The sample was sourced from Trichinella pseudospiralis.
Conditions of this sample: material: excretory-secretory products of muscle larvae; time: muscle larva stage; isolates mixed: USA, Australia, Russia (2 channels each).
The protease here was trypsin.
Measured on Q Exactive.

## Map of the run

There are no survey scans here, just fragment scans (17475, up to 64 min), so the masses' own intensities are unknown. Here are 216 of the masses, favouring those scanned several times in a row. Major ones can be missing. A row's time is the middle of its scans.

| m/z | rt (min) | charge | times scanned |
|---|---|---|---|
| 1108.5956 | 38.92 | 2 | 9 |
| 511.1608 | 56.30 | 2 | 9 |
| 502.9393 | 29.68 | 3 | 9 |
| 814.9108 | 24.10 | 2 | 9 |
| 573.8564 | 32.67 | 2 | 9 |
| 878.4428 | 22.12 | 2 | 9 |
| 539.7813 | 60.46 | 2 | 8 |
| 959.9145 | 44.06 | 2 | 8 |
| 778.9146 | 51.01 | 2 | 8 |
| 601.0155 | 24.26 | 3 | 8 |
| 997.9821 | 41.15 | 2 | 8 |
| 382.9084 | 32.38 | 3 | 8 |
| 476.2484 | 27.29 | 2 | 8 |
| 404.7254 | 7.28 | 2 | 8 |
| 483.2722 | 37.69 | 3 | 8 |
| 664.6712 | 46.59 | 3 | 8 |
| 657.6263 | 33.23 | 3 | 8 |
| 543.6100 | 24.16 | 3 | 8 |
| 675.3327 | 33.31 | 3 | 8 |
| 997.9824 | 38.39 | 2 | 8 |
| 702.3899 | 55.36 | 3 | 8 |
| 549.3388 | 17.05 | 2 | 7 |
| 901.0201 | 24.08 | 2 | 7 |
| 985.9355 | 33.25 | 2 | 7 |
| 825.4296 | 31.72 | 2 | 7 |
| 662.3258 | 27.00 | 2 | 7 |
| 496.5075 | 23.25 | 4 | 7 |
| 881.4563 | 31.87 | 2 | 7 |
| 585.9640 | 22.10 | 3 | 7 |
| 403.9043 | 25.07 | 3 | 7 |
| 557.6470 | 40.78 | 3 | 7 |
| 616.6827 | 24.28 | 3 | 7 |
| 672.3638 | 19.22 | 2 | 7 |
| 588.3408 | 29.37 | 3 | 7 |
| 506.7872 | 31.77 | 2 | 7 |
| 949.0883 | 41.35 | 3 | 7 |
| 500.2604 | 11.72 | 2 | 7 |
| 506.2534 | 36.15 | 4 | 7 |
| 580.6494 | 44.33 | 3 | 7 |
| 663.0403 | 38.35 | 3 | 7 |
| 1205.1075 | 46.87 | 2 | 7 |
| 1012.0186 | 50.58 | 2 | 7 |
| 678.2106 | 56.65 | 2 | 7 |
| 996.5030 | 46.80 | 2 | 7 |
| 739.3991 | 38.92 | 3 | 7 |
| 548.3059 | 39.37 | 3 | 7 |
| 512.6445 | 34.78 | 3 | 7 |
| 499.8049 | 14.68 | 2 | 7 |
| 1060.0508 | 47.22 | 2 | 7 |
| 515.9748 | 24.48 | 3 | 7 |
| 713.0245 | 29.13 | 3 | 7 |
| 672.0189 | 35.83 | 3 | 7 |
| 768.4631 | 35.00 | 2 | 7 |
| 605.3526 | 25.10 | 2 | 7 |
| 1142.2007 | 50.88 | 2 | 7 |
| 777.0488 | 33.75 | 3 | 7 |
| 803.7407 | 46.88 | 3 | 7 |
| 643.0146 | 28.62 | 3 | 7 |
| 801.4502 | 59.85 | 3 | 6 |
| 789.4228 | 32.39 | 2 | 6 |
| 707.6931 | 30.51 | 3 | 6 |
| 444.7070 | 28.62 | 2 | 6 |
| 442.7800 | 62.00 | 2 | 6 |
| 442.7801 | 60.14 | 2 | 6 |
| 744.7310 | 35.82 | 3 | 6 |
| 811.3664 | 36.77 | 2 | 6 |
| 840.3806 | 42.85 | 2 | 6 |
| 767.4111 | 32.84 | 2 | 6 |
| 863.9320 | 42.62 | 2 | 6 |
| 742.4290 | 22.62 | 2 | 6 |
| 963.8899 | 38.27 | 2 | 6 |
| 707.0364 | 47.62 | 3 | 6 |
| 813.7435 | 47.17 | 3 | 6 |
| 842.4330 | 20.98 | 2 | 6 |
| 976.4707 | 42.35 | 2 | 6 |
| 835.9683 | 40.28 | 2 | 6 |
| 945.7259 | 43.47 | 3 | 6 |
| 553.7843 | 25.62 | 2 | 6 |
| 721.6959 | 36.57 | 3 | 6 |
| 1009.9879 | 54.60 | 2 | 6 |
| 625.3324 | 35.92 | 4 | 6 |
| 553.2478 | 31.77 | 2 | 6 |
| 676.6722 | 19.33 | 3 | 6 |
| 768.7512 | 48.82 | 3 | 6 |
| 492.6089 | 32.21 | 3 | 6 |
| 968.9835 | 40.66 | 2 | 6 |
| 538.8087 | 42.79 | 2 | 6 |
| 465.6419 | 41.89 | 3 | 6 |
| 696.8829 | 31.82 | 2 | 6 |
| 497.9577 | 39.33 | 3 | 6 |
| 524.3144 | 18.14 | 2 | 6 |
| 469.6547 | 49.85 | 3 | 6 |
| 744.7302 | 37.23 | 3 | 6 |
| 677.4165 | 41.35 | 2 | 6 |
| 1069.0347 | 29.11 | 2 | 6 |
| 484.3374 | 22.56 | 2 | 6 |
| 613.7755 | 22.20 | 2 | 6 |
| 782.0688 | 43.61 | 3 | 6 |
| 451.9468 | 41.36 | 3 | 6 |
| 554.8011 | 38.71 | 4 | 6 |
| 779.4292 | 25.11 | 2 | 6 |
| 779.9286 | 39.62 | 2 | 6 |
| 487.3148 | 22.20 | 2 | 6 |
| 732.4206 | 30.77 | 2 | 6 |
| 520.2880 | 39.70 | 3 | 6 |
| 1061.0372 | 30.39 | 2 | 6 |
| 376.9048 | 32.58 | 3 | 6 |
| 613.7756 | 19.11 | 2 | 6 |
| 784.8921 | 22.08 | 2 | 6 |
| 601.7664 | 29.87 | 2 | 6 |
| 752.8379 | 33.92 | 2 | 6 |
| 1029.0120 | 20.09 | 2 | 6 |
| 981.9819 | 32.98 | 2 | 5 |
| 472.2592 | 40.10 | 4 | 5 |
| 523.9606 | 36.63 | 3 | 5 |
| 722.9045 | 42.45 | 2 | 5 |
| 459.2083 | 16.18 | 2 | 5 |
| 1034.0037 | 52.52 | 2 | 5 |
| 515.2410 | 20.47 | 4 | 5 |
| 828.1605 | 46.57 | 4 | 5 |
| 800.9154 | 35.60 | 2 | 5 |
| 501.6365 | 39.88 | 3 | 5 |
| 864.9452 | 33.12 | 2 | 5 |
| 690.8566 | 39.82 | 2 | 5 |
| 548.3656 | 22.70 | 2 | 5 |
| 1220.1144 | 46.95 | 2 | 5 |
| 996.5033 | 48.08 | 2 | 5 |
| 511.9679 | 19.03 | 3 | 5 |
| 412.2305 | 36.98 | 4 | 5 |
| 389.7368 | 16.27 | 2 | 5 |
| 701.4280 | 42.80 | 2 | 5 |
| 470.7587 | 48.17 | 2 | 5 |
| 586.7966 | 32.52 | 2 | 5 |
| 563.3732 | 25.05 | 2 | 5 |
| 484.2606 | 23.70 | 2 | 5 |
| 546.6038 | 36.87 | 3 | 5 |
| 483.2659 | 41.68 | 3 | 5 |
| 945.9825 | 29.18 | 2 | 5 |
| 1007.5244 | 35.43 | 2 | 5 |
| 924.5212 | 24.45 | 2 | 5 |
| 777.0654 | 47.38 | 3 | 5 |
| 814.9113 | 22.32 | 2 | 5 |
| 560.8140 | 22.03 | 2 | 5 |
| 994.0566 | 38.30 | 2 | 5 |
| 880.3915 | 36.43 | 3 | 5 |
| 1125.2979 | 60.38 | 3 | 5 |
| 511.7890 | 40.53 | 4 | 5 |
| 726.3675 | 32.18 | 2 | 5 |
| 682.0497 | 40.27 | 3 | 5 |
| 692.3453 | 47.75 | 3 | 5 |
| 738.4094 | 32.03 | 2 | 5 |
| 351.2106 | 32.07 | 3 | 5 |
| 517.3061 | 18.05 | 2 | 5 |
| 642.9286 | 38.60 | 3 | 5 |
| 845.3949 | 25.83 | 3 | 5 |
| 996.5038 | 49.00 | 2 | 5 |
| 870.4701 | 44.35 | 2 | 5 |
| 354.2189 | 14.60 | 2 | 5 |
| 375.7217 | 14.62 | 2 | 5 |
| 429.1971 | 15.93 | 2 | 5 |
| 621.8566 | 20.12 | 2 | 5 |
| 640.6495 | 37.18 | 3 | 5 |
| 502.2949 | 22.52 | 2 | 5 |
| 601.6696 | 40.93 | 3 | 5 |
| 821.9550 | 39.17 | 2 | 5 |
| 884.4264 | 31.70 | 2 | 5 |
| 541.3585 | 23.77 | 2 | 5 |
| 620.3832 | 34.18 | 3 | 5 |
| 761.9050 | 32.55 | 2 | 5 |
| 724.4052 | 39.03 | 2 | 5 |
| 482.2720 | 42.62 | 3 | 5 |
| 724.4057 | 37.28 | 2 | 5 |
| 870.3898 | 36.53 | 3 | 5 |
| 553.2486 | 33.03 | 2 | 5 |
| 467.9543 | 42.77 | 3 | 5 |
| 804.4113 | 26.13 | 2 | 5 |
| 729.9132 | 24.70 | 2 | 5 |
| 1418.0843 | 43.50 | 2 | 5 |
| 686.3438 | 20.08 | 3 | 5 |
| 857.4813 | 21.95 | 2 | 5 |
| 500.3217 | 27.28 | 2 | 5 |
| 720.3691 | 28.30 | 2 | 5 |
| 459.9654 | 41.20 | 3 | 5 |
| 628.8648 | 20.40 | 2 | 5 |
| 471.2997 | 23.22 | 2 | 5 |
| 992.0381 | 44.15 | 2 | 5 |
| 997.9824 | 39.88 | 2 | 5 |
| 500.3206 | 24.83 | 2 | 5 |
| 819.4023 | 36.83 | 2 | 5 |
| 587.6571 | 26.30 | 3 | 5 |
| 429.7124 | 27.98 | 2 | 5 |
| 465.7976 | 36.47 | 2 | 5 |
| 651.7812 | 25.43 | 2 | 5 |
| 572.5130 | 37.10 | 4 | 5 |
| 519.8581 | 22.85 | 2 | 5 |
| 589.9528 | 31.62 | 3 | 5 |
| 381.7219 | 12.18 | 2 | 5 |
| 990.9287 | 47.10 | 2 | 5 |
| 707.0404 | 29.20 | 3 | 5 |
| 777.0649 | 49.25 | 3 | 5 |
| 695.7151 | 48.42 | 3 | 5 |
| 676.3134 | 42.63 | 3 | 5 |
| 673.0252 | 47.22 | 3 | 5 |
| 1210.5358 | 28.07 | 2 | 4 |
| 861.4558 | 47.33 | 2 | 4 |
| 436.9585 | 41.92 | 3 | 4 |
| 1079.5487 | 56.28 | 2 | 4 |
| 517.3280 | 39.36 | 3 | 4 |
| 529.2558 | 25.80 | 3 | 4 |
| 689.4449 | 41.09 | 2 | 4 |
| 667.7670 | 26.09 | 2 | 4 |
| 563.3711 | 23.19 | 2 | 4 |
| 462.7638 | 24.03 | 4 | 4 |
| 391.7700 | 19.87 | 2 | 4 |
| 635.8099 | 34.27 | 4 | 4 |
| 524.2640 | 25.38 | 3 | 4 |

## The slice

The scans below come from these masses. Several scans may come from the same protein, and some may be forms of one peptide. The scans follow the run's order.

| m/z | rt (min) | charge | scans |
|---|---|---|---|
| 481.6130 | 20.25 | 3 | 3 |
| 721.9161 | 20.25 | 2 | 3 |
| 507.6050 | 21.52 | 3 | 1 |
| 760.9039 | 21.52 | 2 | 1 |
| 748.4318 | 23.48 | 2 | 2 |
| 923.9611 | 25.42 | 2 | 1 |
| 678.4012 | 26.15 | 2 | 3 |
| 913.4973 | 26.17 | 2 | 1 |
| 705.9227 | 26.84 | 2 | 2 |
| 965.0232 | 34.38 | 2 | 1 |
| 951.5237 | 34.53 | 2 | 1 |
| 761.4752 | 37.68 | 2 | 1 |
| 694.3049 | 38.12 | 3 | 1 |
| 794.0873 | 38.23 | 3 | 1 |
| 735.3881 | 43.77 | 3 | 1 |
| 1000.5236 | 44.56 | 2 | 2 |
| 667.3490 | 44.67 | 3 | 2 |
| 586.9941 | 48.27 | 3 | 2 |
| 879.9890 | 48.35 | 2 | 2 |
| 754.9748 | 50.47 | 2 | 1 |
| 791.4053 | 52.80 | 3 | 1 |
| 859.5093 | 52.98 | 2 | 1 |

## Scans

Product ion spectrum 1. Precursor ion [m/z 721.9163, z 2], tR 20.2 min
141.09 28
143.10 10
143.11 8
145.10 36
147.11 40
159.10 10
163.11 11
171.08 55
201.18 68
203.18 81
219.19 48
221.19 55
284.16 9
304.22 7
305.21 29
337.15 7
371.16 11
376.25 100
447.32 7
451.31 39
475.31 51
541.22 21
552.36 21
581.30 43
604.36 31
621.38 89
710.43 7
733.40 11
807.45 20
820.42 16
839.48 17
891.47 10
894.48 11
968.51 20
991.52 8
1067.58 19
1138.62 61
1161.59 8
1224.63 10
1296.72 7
Annotation: [(451.31, "y1"), (552.36, "y2"), (710.43, "y4"), (839.48, "y5"), (968.51, "y6"), (1067.58, "y7"), (376.25, "b1"), (475.31, "b2"), (604.36, "b3"), (733.40, "b4"), (820.42, "b5"), (891.47, "b6"), (447.32, "a2"), (305.21, "whole tag")]
Possible sequences: {"[+304.2054]-AVEESATK[+304.2054]": 0.99}

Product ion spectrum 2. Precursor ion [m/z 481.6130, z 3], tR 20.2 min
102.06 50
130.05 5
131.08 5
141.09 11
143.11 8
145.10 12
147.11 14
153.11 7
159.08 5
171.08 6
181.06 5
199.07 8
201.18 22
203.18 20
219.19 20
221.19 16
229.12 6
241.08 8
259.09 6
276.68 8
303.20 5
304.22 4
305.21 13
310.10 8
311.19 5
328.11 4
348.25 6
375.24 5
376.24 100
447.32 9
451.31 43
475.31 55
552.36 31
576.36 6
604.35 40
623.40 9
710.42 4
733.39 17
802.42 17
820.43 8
Same neutral mass as scan 1, at another charge and at about the same time. Shared peaks include scan 1's b1, b2, b3, b4, b5, y1, y2 and y4.
Annotation: [(451.31, "y1"), (552.36, "y2"), (276.68, "y2++"), (623.40, "y3"), (710.42, "y4"), (376.24, "b1"), (475.31, "b2"), (604.35, "b3"), (733.39, "b4"), (820.43, "b5"), (303.20, "y3-H2O++"), (802.42, "b5-H2O"), (348.25, "a1"), (447.32, "a2"), (576.36, "a3"), (131.08, "internal SA-CO"), (159.08, "internal SA"), (229.12, "internal VE"), (241.08, "internal EE-H2O"), (259.09, "internal EE"), (102.06, "immonium E"), (305.21, "whole tag")]
Possible sequences: {"[+304.2054]-AVEESATK[+304.2054]": 0.99}

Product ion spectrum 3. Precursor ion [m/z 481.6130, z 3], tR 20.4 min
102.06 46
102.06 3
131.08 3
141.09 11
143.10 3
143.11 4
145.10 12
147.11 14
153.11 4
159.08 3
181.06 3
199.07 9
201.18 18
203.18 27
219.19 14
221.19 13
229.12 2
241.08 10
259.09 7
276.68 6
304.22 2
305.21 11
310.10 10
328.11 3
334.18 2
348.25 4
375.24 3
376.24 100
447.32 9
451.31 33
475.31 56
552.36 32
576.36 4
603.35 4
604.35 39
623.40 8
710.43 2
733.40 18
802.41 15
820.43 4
The same precursor as scan 2 and at about the same time. Shared peaks include scan 2's b3, b4, b5, y1, y2, y2++, y3 and y4.
Annotation: [(451.31, "y1"), (552.36, "y2"), (276.68, "y2++"), (623.40, "y3"), (710.43, "y4"), (376.24, "b1"), (475.31, "b2"), (604.35, "b3"), (733.40, "b4"), (820.43, "b5"), (802.41, "b5-H2O"), (348.25, "a1"), (447.32, "a2"), (576.36, "a3"), (131.08, "internal SA-CO"), (159.08, "internal SA"), (229.12, "internal VE"), (241.08, "internal EE-H2O"), (259.09, "internal EE"), (102.06, "immonium E"), (305.21, "whole tag")]
Possible sequences: {"[+304.2054]-AVEESATK[+304.2054]": 0.99}

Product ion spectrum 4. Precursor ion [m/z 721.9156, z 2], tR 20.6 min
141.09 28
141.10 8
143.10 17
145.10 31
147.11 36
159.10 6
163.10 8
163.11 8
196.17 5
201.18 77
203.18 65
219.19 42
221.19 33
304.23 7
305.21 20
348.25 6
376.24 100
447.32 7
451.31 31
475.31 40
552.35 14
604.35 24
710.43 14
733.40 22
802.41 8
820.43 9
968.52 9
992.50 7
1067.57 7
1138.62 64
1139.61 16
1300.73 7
Same neutral mass as scan 2, at another charge and at about the same time. Recurring here: that scan's b1, b2, b3, b4, b5, y1, y2 and y4.
Annotation: [(451.31, "y1"), (552.35, "y2"), (710.43, "y4"), (968.52, "y6"), (1067.57, "y7"), (376.24, "b1"), (475.31, "b2"), (604.35, "b3"), (733.40, "b4"), (820.43, "b5"), (992.50, "b7"), (802.41, "b5-H2O"), (348.25, "a1"), (447.32, "a2"), (305.21, "whole tag")]
Possible sequences: {"[+304.2054]-AVEESATK[+304.2054]": 0.99}

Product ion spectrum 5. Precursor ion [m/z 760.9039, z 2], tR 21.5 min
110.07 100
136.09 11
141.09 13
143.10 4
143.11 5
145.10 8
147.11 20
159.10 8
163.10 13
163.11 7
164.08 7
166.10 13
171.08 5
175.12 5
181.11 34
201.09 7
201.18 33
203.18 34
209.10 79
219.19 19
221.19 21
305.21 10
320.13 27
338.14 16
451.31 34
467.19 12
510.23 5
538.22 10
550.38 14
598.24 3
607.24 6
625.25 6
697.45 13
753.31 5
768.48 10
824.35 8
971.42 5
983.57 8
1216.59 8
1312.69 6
Annotation: [(451.31, "y1"), (550.38, "y2"), (697.45, "y3"), (768.48, "y4"), (983.57, "y6"), (1312.69, "y9"), (209.10, "b2"), (338.14, "b3"), (467.19, "b4"), (538.22, "b5"), (625.25, "b6"), (753.31, "b7"), (824.35, "b8"), (971.42, "b9"), (320.13, "b3-H2O"), (607.24, "b6-H2O"), (181.11, "a2"), (510.23, "a5"), (201.09, "internal AE"), (110.07, "immonium H"), (305.21, "whole tag")]
Possible sequences: {"HAEEASQAFVK[+304.2054]": 0.99}

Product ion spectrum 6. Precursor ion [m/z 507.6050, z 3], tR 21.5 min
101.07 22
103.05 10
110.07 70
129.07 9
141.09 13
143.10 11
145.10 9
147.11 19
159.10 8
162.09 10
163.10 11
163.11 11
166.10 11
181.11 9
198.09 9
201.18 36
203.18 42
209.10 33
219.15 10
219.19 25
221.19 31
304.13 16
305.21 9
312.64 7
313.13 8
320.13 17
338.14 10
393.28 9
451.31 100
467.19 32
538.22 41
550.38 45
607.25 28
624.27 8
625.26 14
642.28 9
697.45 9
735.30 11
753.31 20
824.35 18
The same neutral mass as scan 5, in a different charge state and at about the same time. The peaks in common include that scan's b4, b5, b6, b7, b8, y1, y2 and y3.
Annotation: [(451.31, "y1"), (550.38, "y2"), (697.45, "y3"), (209.10, "b2"), (338.14, "b3"), (467.19, "b4"), (538.22, "b5"), (625.26, "b6"), (313.13, "b6++"), (753.31, "b7"), (824.35, "b8"), (320.13, "b3-H2O"), (607.25, "b6-H2O"), (304.13, "b6-H2O++"), (735.30, "b7-H2O"), (181.11, "a2"), (101.07, "immonium Q"), (110.07, "immonium H")]
Possible sequences: {"HAEEASQAFVK[+304.2054]": 0.99}

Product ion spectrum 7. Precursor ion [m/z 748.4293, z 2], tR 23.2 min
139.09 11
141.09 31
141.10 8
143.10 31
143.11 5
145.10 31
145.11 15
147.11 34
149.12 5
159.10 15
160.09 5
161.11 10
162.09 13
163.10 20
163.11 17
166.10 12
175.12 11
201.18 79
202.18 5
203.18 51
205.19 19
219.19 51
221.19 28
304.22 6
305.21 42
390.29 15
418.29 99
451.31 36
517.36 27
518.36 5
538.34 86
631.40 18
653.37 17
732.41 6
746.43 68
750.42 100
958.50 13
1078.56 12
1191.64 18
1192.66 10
Annotation: [(451.31, "y1"), (538.34, "y2"), (653.37, "y3"), (750.42, "y4"), (1078.56, "y7"), (418.29, "b1"), (517.36, "b2"), (631.40, "b3"), (746.43, "b4"), (958.50, "b6"), (732.41, "y4-H2O"), (390.29, "a1"), (305.21, "whole tag")]
Possible sequences: {"[+304.2054]-IVNDPN[+0.9840]SK[+304.2054]": 0.99}

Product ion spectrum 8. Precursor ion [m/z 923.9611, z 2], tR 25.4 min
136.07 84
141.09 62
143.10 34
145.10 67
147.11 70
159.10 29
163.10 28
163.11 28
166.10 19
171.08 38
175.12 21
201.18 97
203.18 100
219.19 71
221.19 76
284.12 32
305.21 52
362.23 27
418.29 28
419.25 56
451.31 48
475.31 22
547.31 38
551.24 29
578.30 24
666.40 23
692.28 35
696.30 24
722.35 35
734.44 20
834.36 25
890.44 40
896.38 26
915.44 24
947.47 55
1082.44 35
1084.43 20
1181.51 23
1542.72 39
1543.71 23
Annotation: [(451.31, "y1"), (666.40, "y3"), (419.25, "b1"), (547.31, "b2"), (696.30, "b3"), (896.38, "b5"), (1082.44, "b7"), (1181.51, "b8"), (915.44, "p-NH3++"), (305.21, "whole tag")]
Possible sequences: {"[+304.2054]-NQC[+45.9877]AEGEVTNK[+304.2054]": 0.90}

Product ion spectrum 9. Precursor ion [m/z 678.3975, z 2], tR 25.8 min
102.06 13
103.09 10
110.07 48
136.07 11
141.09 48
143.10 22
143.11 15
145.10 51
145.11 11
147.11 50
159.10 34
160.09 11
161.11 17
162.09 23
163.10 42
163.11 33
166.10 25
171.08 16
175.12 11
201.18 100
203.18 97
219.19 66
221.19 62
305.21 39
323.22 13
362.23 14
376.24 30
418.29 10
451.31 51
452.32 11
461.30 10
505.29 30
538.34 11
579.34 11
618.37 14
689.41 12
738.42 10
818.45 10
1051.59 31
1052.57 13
Annotation: [(451.31, "y1"), (738.42, "y4"), (376.24, "b1"), (505.29, "b2"), (618.37, "b3"), (689.41, "b4"), (102.06, "immonium E"), (305.21, "whole tag")]
Possible sequences: {"[+304.2054]-AEIASEK[+304.2054]": 0.45, "[+304.2054]-AELASEK[+304.2054]": 0.45}
I/L variants: identical fragment masses.

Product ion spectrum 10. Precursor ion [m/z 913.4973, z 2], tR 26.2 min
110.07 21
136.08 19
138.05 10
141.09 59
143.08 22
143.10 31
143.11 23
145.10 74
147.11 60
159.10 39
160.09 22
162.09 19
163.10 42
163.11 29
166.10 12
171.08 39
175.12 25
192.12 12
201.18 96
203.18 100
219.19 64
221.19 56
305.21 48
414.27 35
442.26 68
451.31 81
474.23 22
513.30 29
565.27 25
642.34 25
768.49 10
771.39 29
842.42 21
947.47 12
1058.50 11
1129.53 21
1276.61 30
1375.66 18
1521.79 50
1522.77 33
Relative to scan 5, this peptide measures about 305.19 Da heavier. The peaks in common include scan 5's y1 and y4. Moved by the same mass: scan 5's b7 to 1058.50, b8 to 1129.53, b9 to 1276.61.
Annotation: [(451.31, "y1"), (768.49, "y4"), (442.26, "b1"), (513.30, "b2"), (642.34, "b3"), (771.39, "b4"), (842.42, "b5"), (1058.50, "b7"), (1129.53, "b8"), (565.27, "b8++"), (1276.61, "b9"), (1375.66, "b10"), (414.27, "a1"), (110.07, "immonium H"), (305.21, "whole tag")]
Possible sequences: {"[+304.2054]-HAEEASQ[+0.9840]AFVK[+304.2054]": 0.98}

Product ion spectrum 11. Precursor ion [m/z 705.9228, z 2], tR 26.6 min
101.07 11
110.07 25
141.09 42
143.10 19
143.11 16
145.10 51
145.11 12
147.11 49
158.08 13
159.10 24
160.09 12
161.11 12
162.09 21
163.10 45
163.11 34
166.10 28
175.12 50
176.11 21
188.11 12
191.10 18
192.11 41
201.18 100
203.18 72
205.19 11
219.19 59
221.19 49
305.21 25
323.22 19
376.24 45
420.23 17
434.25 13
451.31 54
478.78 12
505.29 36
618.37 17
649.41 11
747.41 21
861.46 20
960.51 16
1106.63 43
Annotation: [(451.31, "y1"), (376.24, "b1"), (505.29, "b2"), (618.37, "b3"), (747.41, "b4"), (861.46, "b5"), (960.51, "b6"), (305.21, "whole tag")]
Possible sequences: {"[+304.2054]-AEIENVK[+304.2054]": 0.85, "[+304.2054]-AELENVK[+304.2054]": 0.10}
I/L variants: identical fragment masses.

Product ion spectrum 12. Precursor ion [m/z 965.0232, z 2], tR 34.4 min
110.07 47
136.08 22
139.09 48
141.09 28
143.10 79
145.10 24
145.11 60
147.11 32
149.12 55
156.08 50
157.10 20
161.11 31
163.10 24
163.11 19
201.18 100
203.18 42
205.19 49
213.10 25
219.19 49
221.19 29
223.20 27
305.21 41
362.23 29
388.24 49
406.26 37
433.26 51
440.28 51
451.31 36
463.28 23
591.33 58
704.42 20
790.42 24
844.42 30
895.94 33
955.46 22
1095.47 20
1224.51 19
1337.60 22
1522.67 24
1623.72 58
Annotation: [(451.31, "y1"), (433.26, "b1"), (790.42, "b4")]
Possible sequences: {"[+304.2054]-QVEEPTDFEVK[+304.2054]": 0.40}

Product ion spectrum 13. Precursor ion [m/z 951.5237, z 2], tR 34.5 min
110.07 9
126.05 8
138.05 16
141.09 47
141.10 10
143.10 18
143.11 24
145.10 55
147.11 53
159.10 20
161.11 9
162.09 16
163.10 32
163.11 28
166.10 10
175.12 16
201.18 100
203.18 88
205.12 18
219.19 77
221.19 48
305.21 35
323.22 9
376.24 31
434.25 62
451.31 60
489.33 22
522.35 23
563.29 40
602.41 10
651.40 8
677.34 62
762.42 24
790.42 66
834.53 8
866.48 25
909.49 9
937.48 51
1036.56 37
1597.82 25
Annotation: [(451.31, "y1"), (522.35, "y2"), (651.40, "y3"), (866.48, "y5"), (434.25, "b1"), (563.29, "b2"), (677.34, "b3"), (790.42, "b4"), (937.48, "b5"), (1036.56, "b6"), (762.42, "y4-NH3"), (909.49, "a5")]
Possible sequences: {"[+304.2054]-EENLFVSQEAK[+304.2054]": 0.99}

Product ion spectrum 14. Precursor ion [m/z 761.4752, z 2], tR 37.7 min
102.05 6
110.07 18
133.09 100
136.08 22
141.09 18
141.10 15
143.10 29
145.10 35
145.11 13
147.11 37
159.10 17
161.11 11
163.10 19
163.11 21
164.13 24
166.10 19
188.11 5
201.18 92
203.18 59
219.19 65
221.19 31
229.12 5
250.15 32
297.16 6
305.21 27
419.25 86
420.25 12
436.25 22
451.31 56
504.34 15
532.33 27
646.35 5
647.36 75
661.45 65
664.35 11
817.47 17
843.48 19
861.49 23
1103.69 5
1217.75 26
Annotation: [(451.31, "y1"), (661.45, "y3"), (1103.69, "y7"), (419.25, "b1"), (532.33, "b2"), (647.36, "b3"), (861.49, "b5"), (843.48, "b5-H2O"), (504.34, "a2")]
Possible sequences: {"[+304.2054]-NIDLTPLK[+304.2054]": 0.95}

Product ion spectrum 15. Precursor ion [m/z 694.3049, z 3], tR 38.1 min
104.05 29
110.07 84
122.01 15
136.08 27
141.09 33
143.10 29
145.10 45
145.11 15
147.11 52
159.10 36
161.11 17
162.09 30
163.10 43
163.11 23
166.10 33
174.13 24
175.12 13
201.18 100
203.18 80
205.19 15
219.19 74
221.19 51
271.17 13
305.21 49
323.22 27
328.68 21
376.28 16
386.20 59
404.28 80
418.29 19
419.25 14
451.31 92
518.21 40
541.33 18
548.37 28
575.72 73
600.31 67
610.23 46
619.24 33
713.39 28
Annotation: [(451.31, "y1"), (600.31, "y2"), (713.39, "y3"), (404.28, "b1"), (541.33, "b2"), (271.17, "b2++"), (328.68, "b3++"), (386.20, "b4++"), (518.21, "b6++"), (575.72, "b7++"), (619.24, "b8++"), (610.23, "b8-H2O++"), (376.28, "a1"), (104.05, "immonium M"), (110.07, "immonium H"), (305.21, "whole tag")]
Possible sequences: {"[+304.2054]-VHDDC[+45.9877]DDSMLC[+45.9877]K[+304.2054]": 0.99}

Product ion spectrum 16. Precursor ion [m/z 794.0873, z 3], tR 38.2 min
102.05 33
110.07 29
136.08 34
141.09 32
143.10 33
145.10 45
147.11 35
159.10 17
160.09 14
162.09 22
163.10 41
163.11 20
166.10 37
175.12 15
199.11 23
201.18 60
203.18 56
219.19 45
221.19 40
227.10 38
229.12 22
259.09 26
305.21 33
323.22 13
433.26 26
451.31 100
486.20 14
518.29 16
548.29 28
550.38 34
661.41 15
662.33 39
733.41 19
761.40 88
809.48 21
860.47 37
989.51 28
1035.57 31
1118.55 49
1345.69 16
Annotation: [(451.31, "y1"), (550.38, "y2"), (809.48, "y4"), (1035.57, "y6"), (518.29, "y6++"), (433.26, "b1"), (548.29, "b2"), (662.33, "b4"), (761.40, "b5"), (860.47, "b6"), (989.51, "b7"), (1118.55, "b8"), (1345.69, "b10"), (661.41, "y3-NH3"), (733.41, "a5"), (486.20, "internal PEMQ"), (102.05, "immonium E")]
Possible sequences: {"[+304.2054]-QDGGVVEEINPEMQVK[+304.2054]": 0.99}

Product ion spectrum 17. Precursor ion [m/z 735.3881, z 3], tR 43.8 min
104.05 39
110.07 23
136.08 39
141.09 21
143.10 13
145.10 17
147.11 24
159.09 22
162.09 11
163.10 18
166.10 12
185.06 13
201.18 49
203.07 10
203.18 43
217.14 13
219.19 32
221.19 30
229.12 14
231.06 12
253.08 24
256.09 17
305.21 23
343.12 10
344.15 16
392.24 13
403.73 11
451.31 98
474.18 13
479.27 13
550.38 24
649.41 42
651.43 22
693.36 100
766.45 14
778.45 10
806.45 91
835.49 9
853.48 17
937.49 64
Annotation: [(451.31, "y1"), (550.38, "y2"), (651.43, "y3"), (766.45, "y4"), (853.48, "y5"), (392.24, "b1"), (479.27, "b2"), (693.36, "b4"), (806.45, "b5"), (937.49, "b6"), (778.45, "a5"), (185.06, "internal SD-H2O"), (203.07, "internal SD"), (229.12, "internal DL"), (231.06, "internal DD"), (104.05, "immonium M"), (305.21, "whole tag")]
Possible sequences: {"[+304.2054]-SSVDLMIDDASDTVK[+304.2054]": 0.99}

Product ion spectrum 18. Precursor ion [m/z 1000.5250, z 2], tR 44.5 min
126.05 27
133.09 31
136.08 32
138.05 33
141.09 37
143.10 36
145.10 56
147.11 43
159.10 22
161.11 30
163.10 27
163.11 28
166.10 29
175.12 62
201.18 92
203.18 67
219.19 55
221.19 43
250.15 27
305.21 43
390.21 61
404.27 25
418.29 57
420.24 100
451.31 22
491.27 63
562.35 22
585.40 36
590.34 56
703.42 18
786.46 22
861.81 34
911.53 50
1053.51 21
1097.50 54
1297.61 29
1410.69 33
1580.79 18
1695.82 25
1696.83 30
Annotation: [(175.12, "y1"), (390.21, "y3"), (1097.50, "y9"), (1297.61, "y11"), (1410.69, "y12"), (1580.79, "y14"), (420.24, "b1"), (491.27, "b2"), (590.34, "b3"), (703.42, "b4"), (786.46, "b5-H2O"), (562.35, "a3"), (136.08, "immonium Y")]
Possible sequences: {"[+304.2054]-DAVITVPAYFNDSQR": 0.99}

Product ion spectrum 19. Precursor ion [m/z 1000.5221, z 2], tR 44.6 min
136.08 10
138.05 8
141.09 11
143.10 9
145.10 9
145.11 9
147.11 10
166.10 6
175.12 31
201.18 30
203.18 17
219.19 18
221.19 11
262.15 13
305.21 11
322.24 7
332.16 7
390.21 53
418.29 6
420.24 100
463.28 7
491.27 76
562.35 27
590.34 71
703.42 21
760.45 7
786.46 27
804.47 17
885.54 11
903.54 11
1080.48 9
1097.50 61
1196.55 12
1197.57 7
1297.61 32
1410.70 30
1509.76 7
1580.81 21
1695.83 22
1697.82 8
Same precursor as scan 18 and at about the same time. Shared peaks include that scan's b3, b4, y1, y3, y9, y11, y12 and y14.
Annotation: [(175.12, "y1"), (390.21, "y3"), (1097.50, "y9"), (1196.55, "y10"), (1297.61, "y11"), (1410.70, "y12"), (1509.76, "y13"), (1580.81, "y14"), (420.24, "b1"), (491.27, "b2"), (590.34, "b3"), (703.42, "b4"), (804.47, "b5"), (903.54, "b6"), (1080.48, "y9-NH3"), (786.46, "b5-H2O"), (885.54, "b6-H2O"), (463.28, "a2"), (562.35, "a3"), (332.16, "internal PAY"), (136.08, "immonium Y")]
Possible sequences: {"[+304.2054]-DAVITVPAYFNDSQR": 0.99}

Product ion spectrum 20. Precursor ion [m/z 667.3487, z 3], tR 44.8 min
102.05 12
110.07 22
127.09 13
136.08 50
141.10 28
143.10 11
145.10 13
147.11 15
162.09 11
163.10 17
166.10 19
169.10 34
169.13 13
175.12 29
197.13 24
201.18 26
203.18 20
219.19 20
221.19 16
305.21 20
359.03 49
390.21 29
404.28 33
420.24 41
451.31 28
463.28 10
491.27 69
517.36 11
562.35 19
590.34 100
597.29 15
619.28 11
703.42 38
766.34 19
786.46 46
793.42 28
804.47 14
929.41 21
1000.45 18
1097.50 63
Same neutral mass as scan 19, at another charge and at about the same time. Recurring here: scan 19's b1, b2, b3, b4, b5, y1, y3 and y9.
Annotation: [(175.12, "y1"), (390.21, "y3"), (619.28, "y5"), (766.34, "y6"), (929.41, "y7"), (1000.45, "y8"), (1097.50, "y9"), (420.24, "b1"), (491.27, "b2"), (590.34, "b3"), (703.42, "b4"), (804.47, "b5"), (786.46, "b5-H2O"), (463.28, "a2"), (562.35, "a3"), (141.10, "internal PA-CO"), (169.10, "internal PA"), (169.13, "internal VP-CO"), (197.13, "internal VP"), (136.08, "immonium Y")]
Possible sequences: {"[+304.2054]-DAVITVPAYFNDSQR": 0.99}

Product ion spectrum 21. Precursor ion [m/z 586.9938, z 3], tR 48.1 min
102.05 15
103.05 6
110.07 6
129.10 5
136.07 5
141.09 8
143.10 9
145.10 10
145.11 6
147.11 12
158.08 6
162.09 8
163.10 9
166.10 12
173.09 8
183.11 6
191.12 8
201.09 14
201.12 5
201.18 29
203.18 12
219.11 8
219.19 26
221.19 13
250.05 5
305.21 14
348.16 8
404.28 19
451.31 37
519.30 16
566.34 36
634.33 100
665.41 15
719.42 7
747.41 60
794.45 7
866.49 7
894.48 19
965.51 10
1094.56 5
Annotation: [(451.31, "y1"), (566.34, "y2"), (665.41, "y3"), (794.45, "y4"), (404.28, "b1"), (519.30, "b2"), (634.33, "b3"), (747.41, "b4"), (894.48, "b5"), (965.51, "b6"), (1094.56, "b7"), (719.42, "a4"), (173.09, "internal AE-CO"), (191.12, "internal FA-CO"), (201.09, "internal AE"), (219.11, "internal FA"), (102.05, "immonium E"), (305.21, "whole tag")]
Possible sequences: {"[+304.2054]-VDDIFAEVDK[+304.2054]": 0.99}

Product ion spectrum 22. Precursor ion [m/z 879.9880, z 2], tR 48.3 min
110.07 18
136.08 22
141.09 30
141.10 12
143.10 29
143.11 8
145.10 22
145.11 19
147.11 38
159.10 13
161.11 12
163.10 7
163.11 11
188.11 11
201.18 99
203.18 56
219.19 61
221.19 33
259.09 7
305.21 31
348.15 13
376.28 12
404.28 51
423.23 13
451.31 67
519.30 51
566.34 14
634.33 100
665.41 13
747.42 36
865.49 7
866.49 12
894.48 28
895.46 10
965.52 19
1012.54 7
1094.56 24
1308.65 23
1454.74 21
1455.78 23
Same neutral mass as scan 21, at another charge and at about the same time. Shared peaks include scan 21's b3, b4, b5, b6, b7, y1, y2 and y3.
Annotation: [(451.31, "y1"), (566.34, "y2"), (665.41, "y3"), (865.49, "y5"), (1012.54, "y6"), (404.28, "b1"), (519.30, "b2"), (634.33, "b3"), (747.42, "b4"), (894.48, "b5"), (965.52, "b6"), (1094.56, "b7"), (1308.65, "b9"), (376.28, "a1"), (866.49, "a5"), (348.15, "internal FAE"), (305.21, "whole tag")]
Possible sequences: {"[+304.2054]-VDDIFAEVDK[+304.2054]": 0.99}

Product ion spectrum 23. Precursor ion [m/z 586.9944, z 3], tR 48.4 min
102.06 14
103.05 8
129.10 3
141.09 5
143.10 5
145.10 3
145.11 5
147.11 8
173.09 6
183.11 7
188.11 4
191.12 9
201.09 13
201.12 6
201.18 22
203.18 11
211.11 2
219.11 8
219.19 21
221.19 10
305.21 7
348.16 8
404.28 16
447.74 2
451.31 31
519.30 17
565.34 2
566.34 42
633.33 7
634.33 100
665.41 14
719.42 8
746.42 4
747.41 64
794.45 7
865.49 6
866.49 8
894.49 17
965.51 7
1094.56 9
Same neutral mass as scan 22, at another charge and at about the same time. The peaks in common include that scan's b4, b5, b6, b7, y1, y2, y3 and y5.
Annotation: [(451.31, "y1"), (566.34, "y2"), (665.41, "y3"), (794.45, "y4"), (865.49, "y5"), (404.28, "b1"), (519.30, "b2"), (634.33, "b3"), (747.41, "b4"), (894.49, "b5"), (965.51, "b6"), (1094.56, "b7"), (719.42, "a4"), (866.49, "a5"), (173.09, "internal AE-CO"), (191.12, "internal FA-CO"), (201.09, "internal AE"), (219.11, "internal FA"), (102.06, "immonium E")]
Possible sequences: {"[+304.2054]-VDDIFAEVDK[+304.2054]": 0.99}

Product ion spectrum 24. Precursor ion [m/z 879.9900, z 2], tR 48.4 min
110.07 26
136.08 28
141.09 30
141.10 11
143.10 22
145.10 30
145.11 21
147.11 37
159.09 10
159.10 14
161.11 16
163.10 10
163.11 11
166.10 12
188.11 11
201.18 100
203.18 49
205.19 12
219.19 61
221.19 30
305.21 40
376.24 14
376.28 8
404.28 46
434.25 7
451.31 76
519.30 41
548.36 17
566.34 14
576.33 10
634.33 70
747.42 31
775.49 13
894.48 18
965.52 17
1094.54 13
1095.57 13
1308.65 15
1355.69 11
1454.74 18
Same precursor as scan 22 and at about the same time. The peaks in common include scan 22's b3, b4, b5, b6, b7, b9, y1 and y2.
Annotation: [(451.31, "y1"), (566.34, "y2"), (1355.69, "y9"), (404.28, "b1"), (519.30, "b2"), (634.33, "b3"), (747.42, "b4"), (894.48, "b5"), (965.52, "b6"), (1094.54, "b7"), (1308.65, "b9"), (376.28, "a1"), (305.21, "whole tag")]
Possible sequences: {"[+304.2054]-VDDIFAEVDK[+304.2054]": 0.99}

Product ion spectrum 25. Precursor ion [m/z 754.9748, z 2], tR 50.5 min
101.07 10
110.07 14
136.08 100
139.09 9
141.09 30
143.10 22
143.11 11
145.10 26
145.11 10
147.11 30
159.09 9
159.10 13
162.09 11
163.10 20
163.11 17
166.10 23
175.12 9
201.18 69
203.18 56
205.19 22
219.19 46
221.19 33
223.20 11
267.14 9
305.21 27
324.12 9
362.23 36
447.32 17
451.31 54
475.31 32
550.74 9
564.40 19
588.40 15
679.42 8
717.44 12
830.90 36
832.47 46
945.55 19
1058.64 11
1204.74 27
Annotation: [(451.31, "y1"), (564.40, "y2"), (362.23, "b1"), (475.31, "b2"), (588.40, "b3"), (717.44, "b4"), (832.47, "b5"), (945.55, "b6"), (1058.64, "b7"), (447.32, "a2"), (305.21, "whole tag")]
Possible sequences: {"[+304.2054]-GLLEDILK[+304.2054]": 0.99}

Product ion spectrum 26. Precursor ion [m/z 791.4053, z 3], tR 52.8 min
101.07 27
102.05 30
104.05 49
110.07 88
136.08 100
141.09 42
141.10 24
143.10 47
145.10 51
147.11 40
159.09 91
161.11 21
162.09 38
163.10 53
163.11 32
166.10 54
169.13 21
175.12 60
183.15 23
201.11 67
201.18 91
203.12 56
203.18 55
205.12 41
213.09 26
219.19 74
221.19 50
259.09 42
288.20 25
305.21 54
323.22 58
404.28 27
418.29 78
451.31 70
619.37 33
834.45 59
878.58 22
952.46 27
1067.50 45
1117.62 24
Annotation: [(175.12, "y1"), (288.20, "y2"), (952.46, "y8"), (1067.50, "y9"), (418.29, "b1"), (619.37, "b3"), (834.45, "b5"), (101.07, "immonium Q"), (102.05, "immonium E"), (104.05, "immonium M")]
Possible sequences: {"[+304.2054]-ISNSQLMNIDSDVFSELR": 0.90}

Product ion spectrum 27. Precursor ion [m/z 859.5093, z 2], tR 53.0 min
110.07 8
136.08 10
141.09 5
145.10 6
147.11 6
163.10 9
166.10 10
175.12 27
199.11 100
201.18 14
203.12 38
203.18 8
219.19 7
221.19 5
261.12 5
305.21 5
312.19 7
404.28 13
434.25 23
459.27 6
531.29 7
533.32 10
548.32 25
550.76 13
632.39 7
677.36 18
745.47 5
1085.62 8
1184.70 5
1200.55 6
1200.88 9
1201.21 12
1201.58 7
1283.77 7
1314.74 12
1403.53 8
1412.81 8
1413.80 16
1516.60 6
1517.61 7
Annotation: [(175.12, "y1"), (1314.74, "y13"), (404.28, "b1")]
Possible sequences: {"[+304.2054]-VLEAVVLATGQGTR": 0.60}

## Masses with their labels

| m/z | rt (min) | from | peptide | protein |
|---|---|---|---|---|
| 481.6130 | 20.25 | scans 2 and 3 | [+304.2054]-AVEESATK[+304.2054] | Uncharacterized protein (A0A0V1FPV5) |
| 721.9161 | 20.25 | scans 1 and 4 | [+304.2054]-AVEESATK[+304.2054] | Uncharacterized protein (A0A0V1FPV5) |
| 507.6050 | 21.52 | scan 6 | HAEEASQAFVK[+304.2054] | a variant or close relative of Uncharacterized protein (A0A0V1FPV5) |
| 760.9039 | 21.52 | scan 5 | HAEEASQAFVK[+304.2054] | a variant or close relative of Uncharacterized protein (A0A0V1FPV5) |
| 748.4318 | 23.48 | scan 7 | [+304.2054]-IVNDPN[+0.9840]SK[+304.2054] | olpB |
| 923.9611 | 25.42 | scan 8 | [+304.2054]-NQC[+45.9877]AEGEVTNK[+304.2054] | olpB |
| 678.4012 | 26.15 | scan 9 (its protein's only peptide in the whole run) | [+304.2054]-AEIASEK[+304.2054] (I or L uncertain) | Rbm22 (rests on one peptide) |
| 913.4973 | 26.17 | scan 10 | [+304.2054]-HAEEASQ[+0.9840]AFVK[+304.2054] | a variant or close relative of Uncharacterized protein (A0A0V1FPV5) |
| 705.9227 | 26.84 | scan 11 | [+304.2054]-AEIENVK[+304.2054] | - |
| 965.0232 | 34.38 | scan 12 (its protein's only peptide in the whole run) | [+304.2054]-QVEEPTDFEVK[+304.2054] (only a guess) | Uncharacterized protein (A0A0V0YJD8), if the peptide is right (rests on one peptide) |
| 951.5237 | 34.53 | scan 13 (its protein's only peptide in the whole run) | [+304.2054]-EENLFVSQEAK[+304.2054] | Uncharacterized protein (A0A0V0YL07) (rests on one peptide) |
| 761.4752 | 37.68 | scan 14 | [+304.2054]-NIDLTPLK[+304.2054] | F38B2.4 |
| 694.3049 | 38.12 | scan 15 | [+304.2054]-VHDDC[+45.9877]DDSMLC[+45.9877]K[+304.2054] | olpB |
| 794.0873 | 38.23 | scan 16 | [+304.2054]-QDGGVVEEINPEMQVK[+304.2054] | olpB |
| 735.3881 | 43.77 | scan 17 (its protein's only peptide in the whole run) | [+304.2054]-SSVDLMIDDASDTVK[+304.2054] | EGF1 (rests on one peptide) |
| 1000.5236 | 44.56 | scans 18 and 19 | [+304.2054]-DAVITVPAYFNDSQR | HSP70 |
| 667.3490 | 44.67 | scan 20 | [+304.2054]-DAVITVPAYFNDSQR | HSP70 |
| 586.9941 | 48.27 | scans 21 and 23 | [+304.2054]-VDDIFAEVDK[+304.2054] | F38B2.4 |
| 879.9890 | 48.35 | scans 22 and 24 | [+304.2054]-VDDIFAEVDK[+304.2054] | F38B2.4 |
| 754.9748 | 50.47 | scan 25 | [+304.2054]-GLLEDILK[+304.2054] | Uncharacterized protein (A0A0V1FPV5) |
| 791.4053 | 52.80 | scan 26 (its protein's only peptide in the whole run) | [+304.2054]-ISNSQLMNIDSDVFSELR | Lgr6 (rests on one peptide) |
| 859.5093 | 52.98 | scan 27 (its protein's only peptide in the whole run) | [+304.2054]-VLEAVVLATGQGTR (uncertain) | hspe1, if the peptide is right (rests on one peptide) |

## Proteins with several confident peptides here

- Scans 1, 2, 3, 4, 5, 6, 10 and 25: 3 peptides of Uncharacterized protein (T4D_4509, A0A0V1FPV5) or of its close relatives.
- Scans 7, 8, 15 and 16: 4 peptides of Cell surface glycoprotein 1 (olpB, A0A0V1K152). These scans cover residues 318-325, 342-352, 385-396 and 1839-1854 of its 2018 residues.
- Scans 14, 21, 22, 23 and 24: 2 peptides of adenylate kinase (F38B2.4, A0A0V1FX94). These scans cover residues 85-92 and 268-277 of its 284 residues.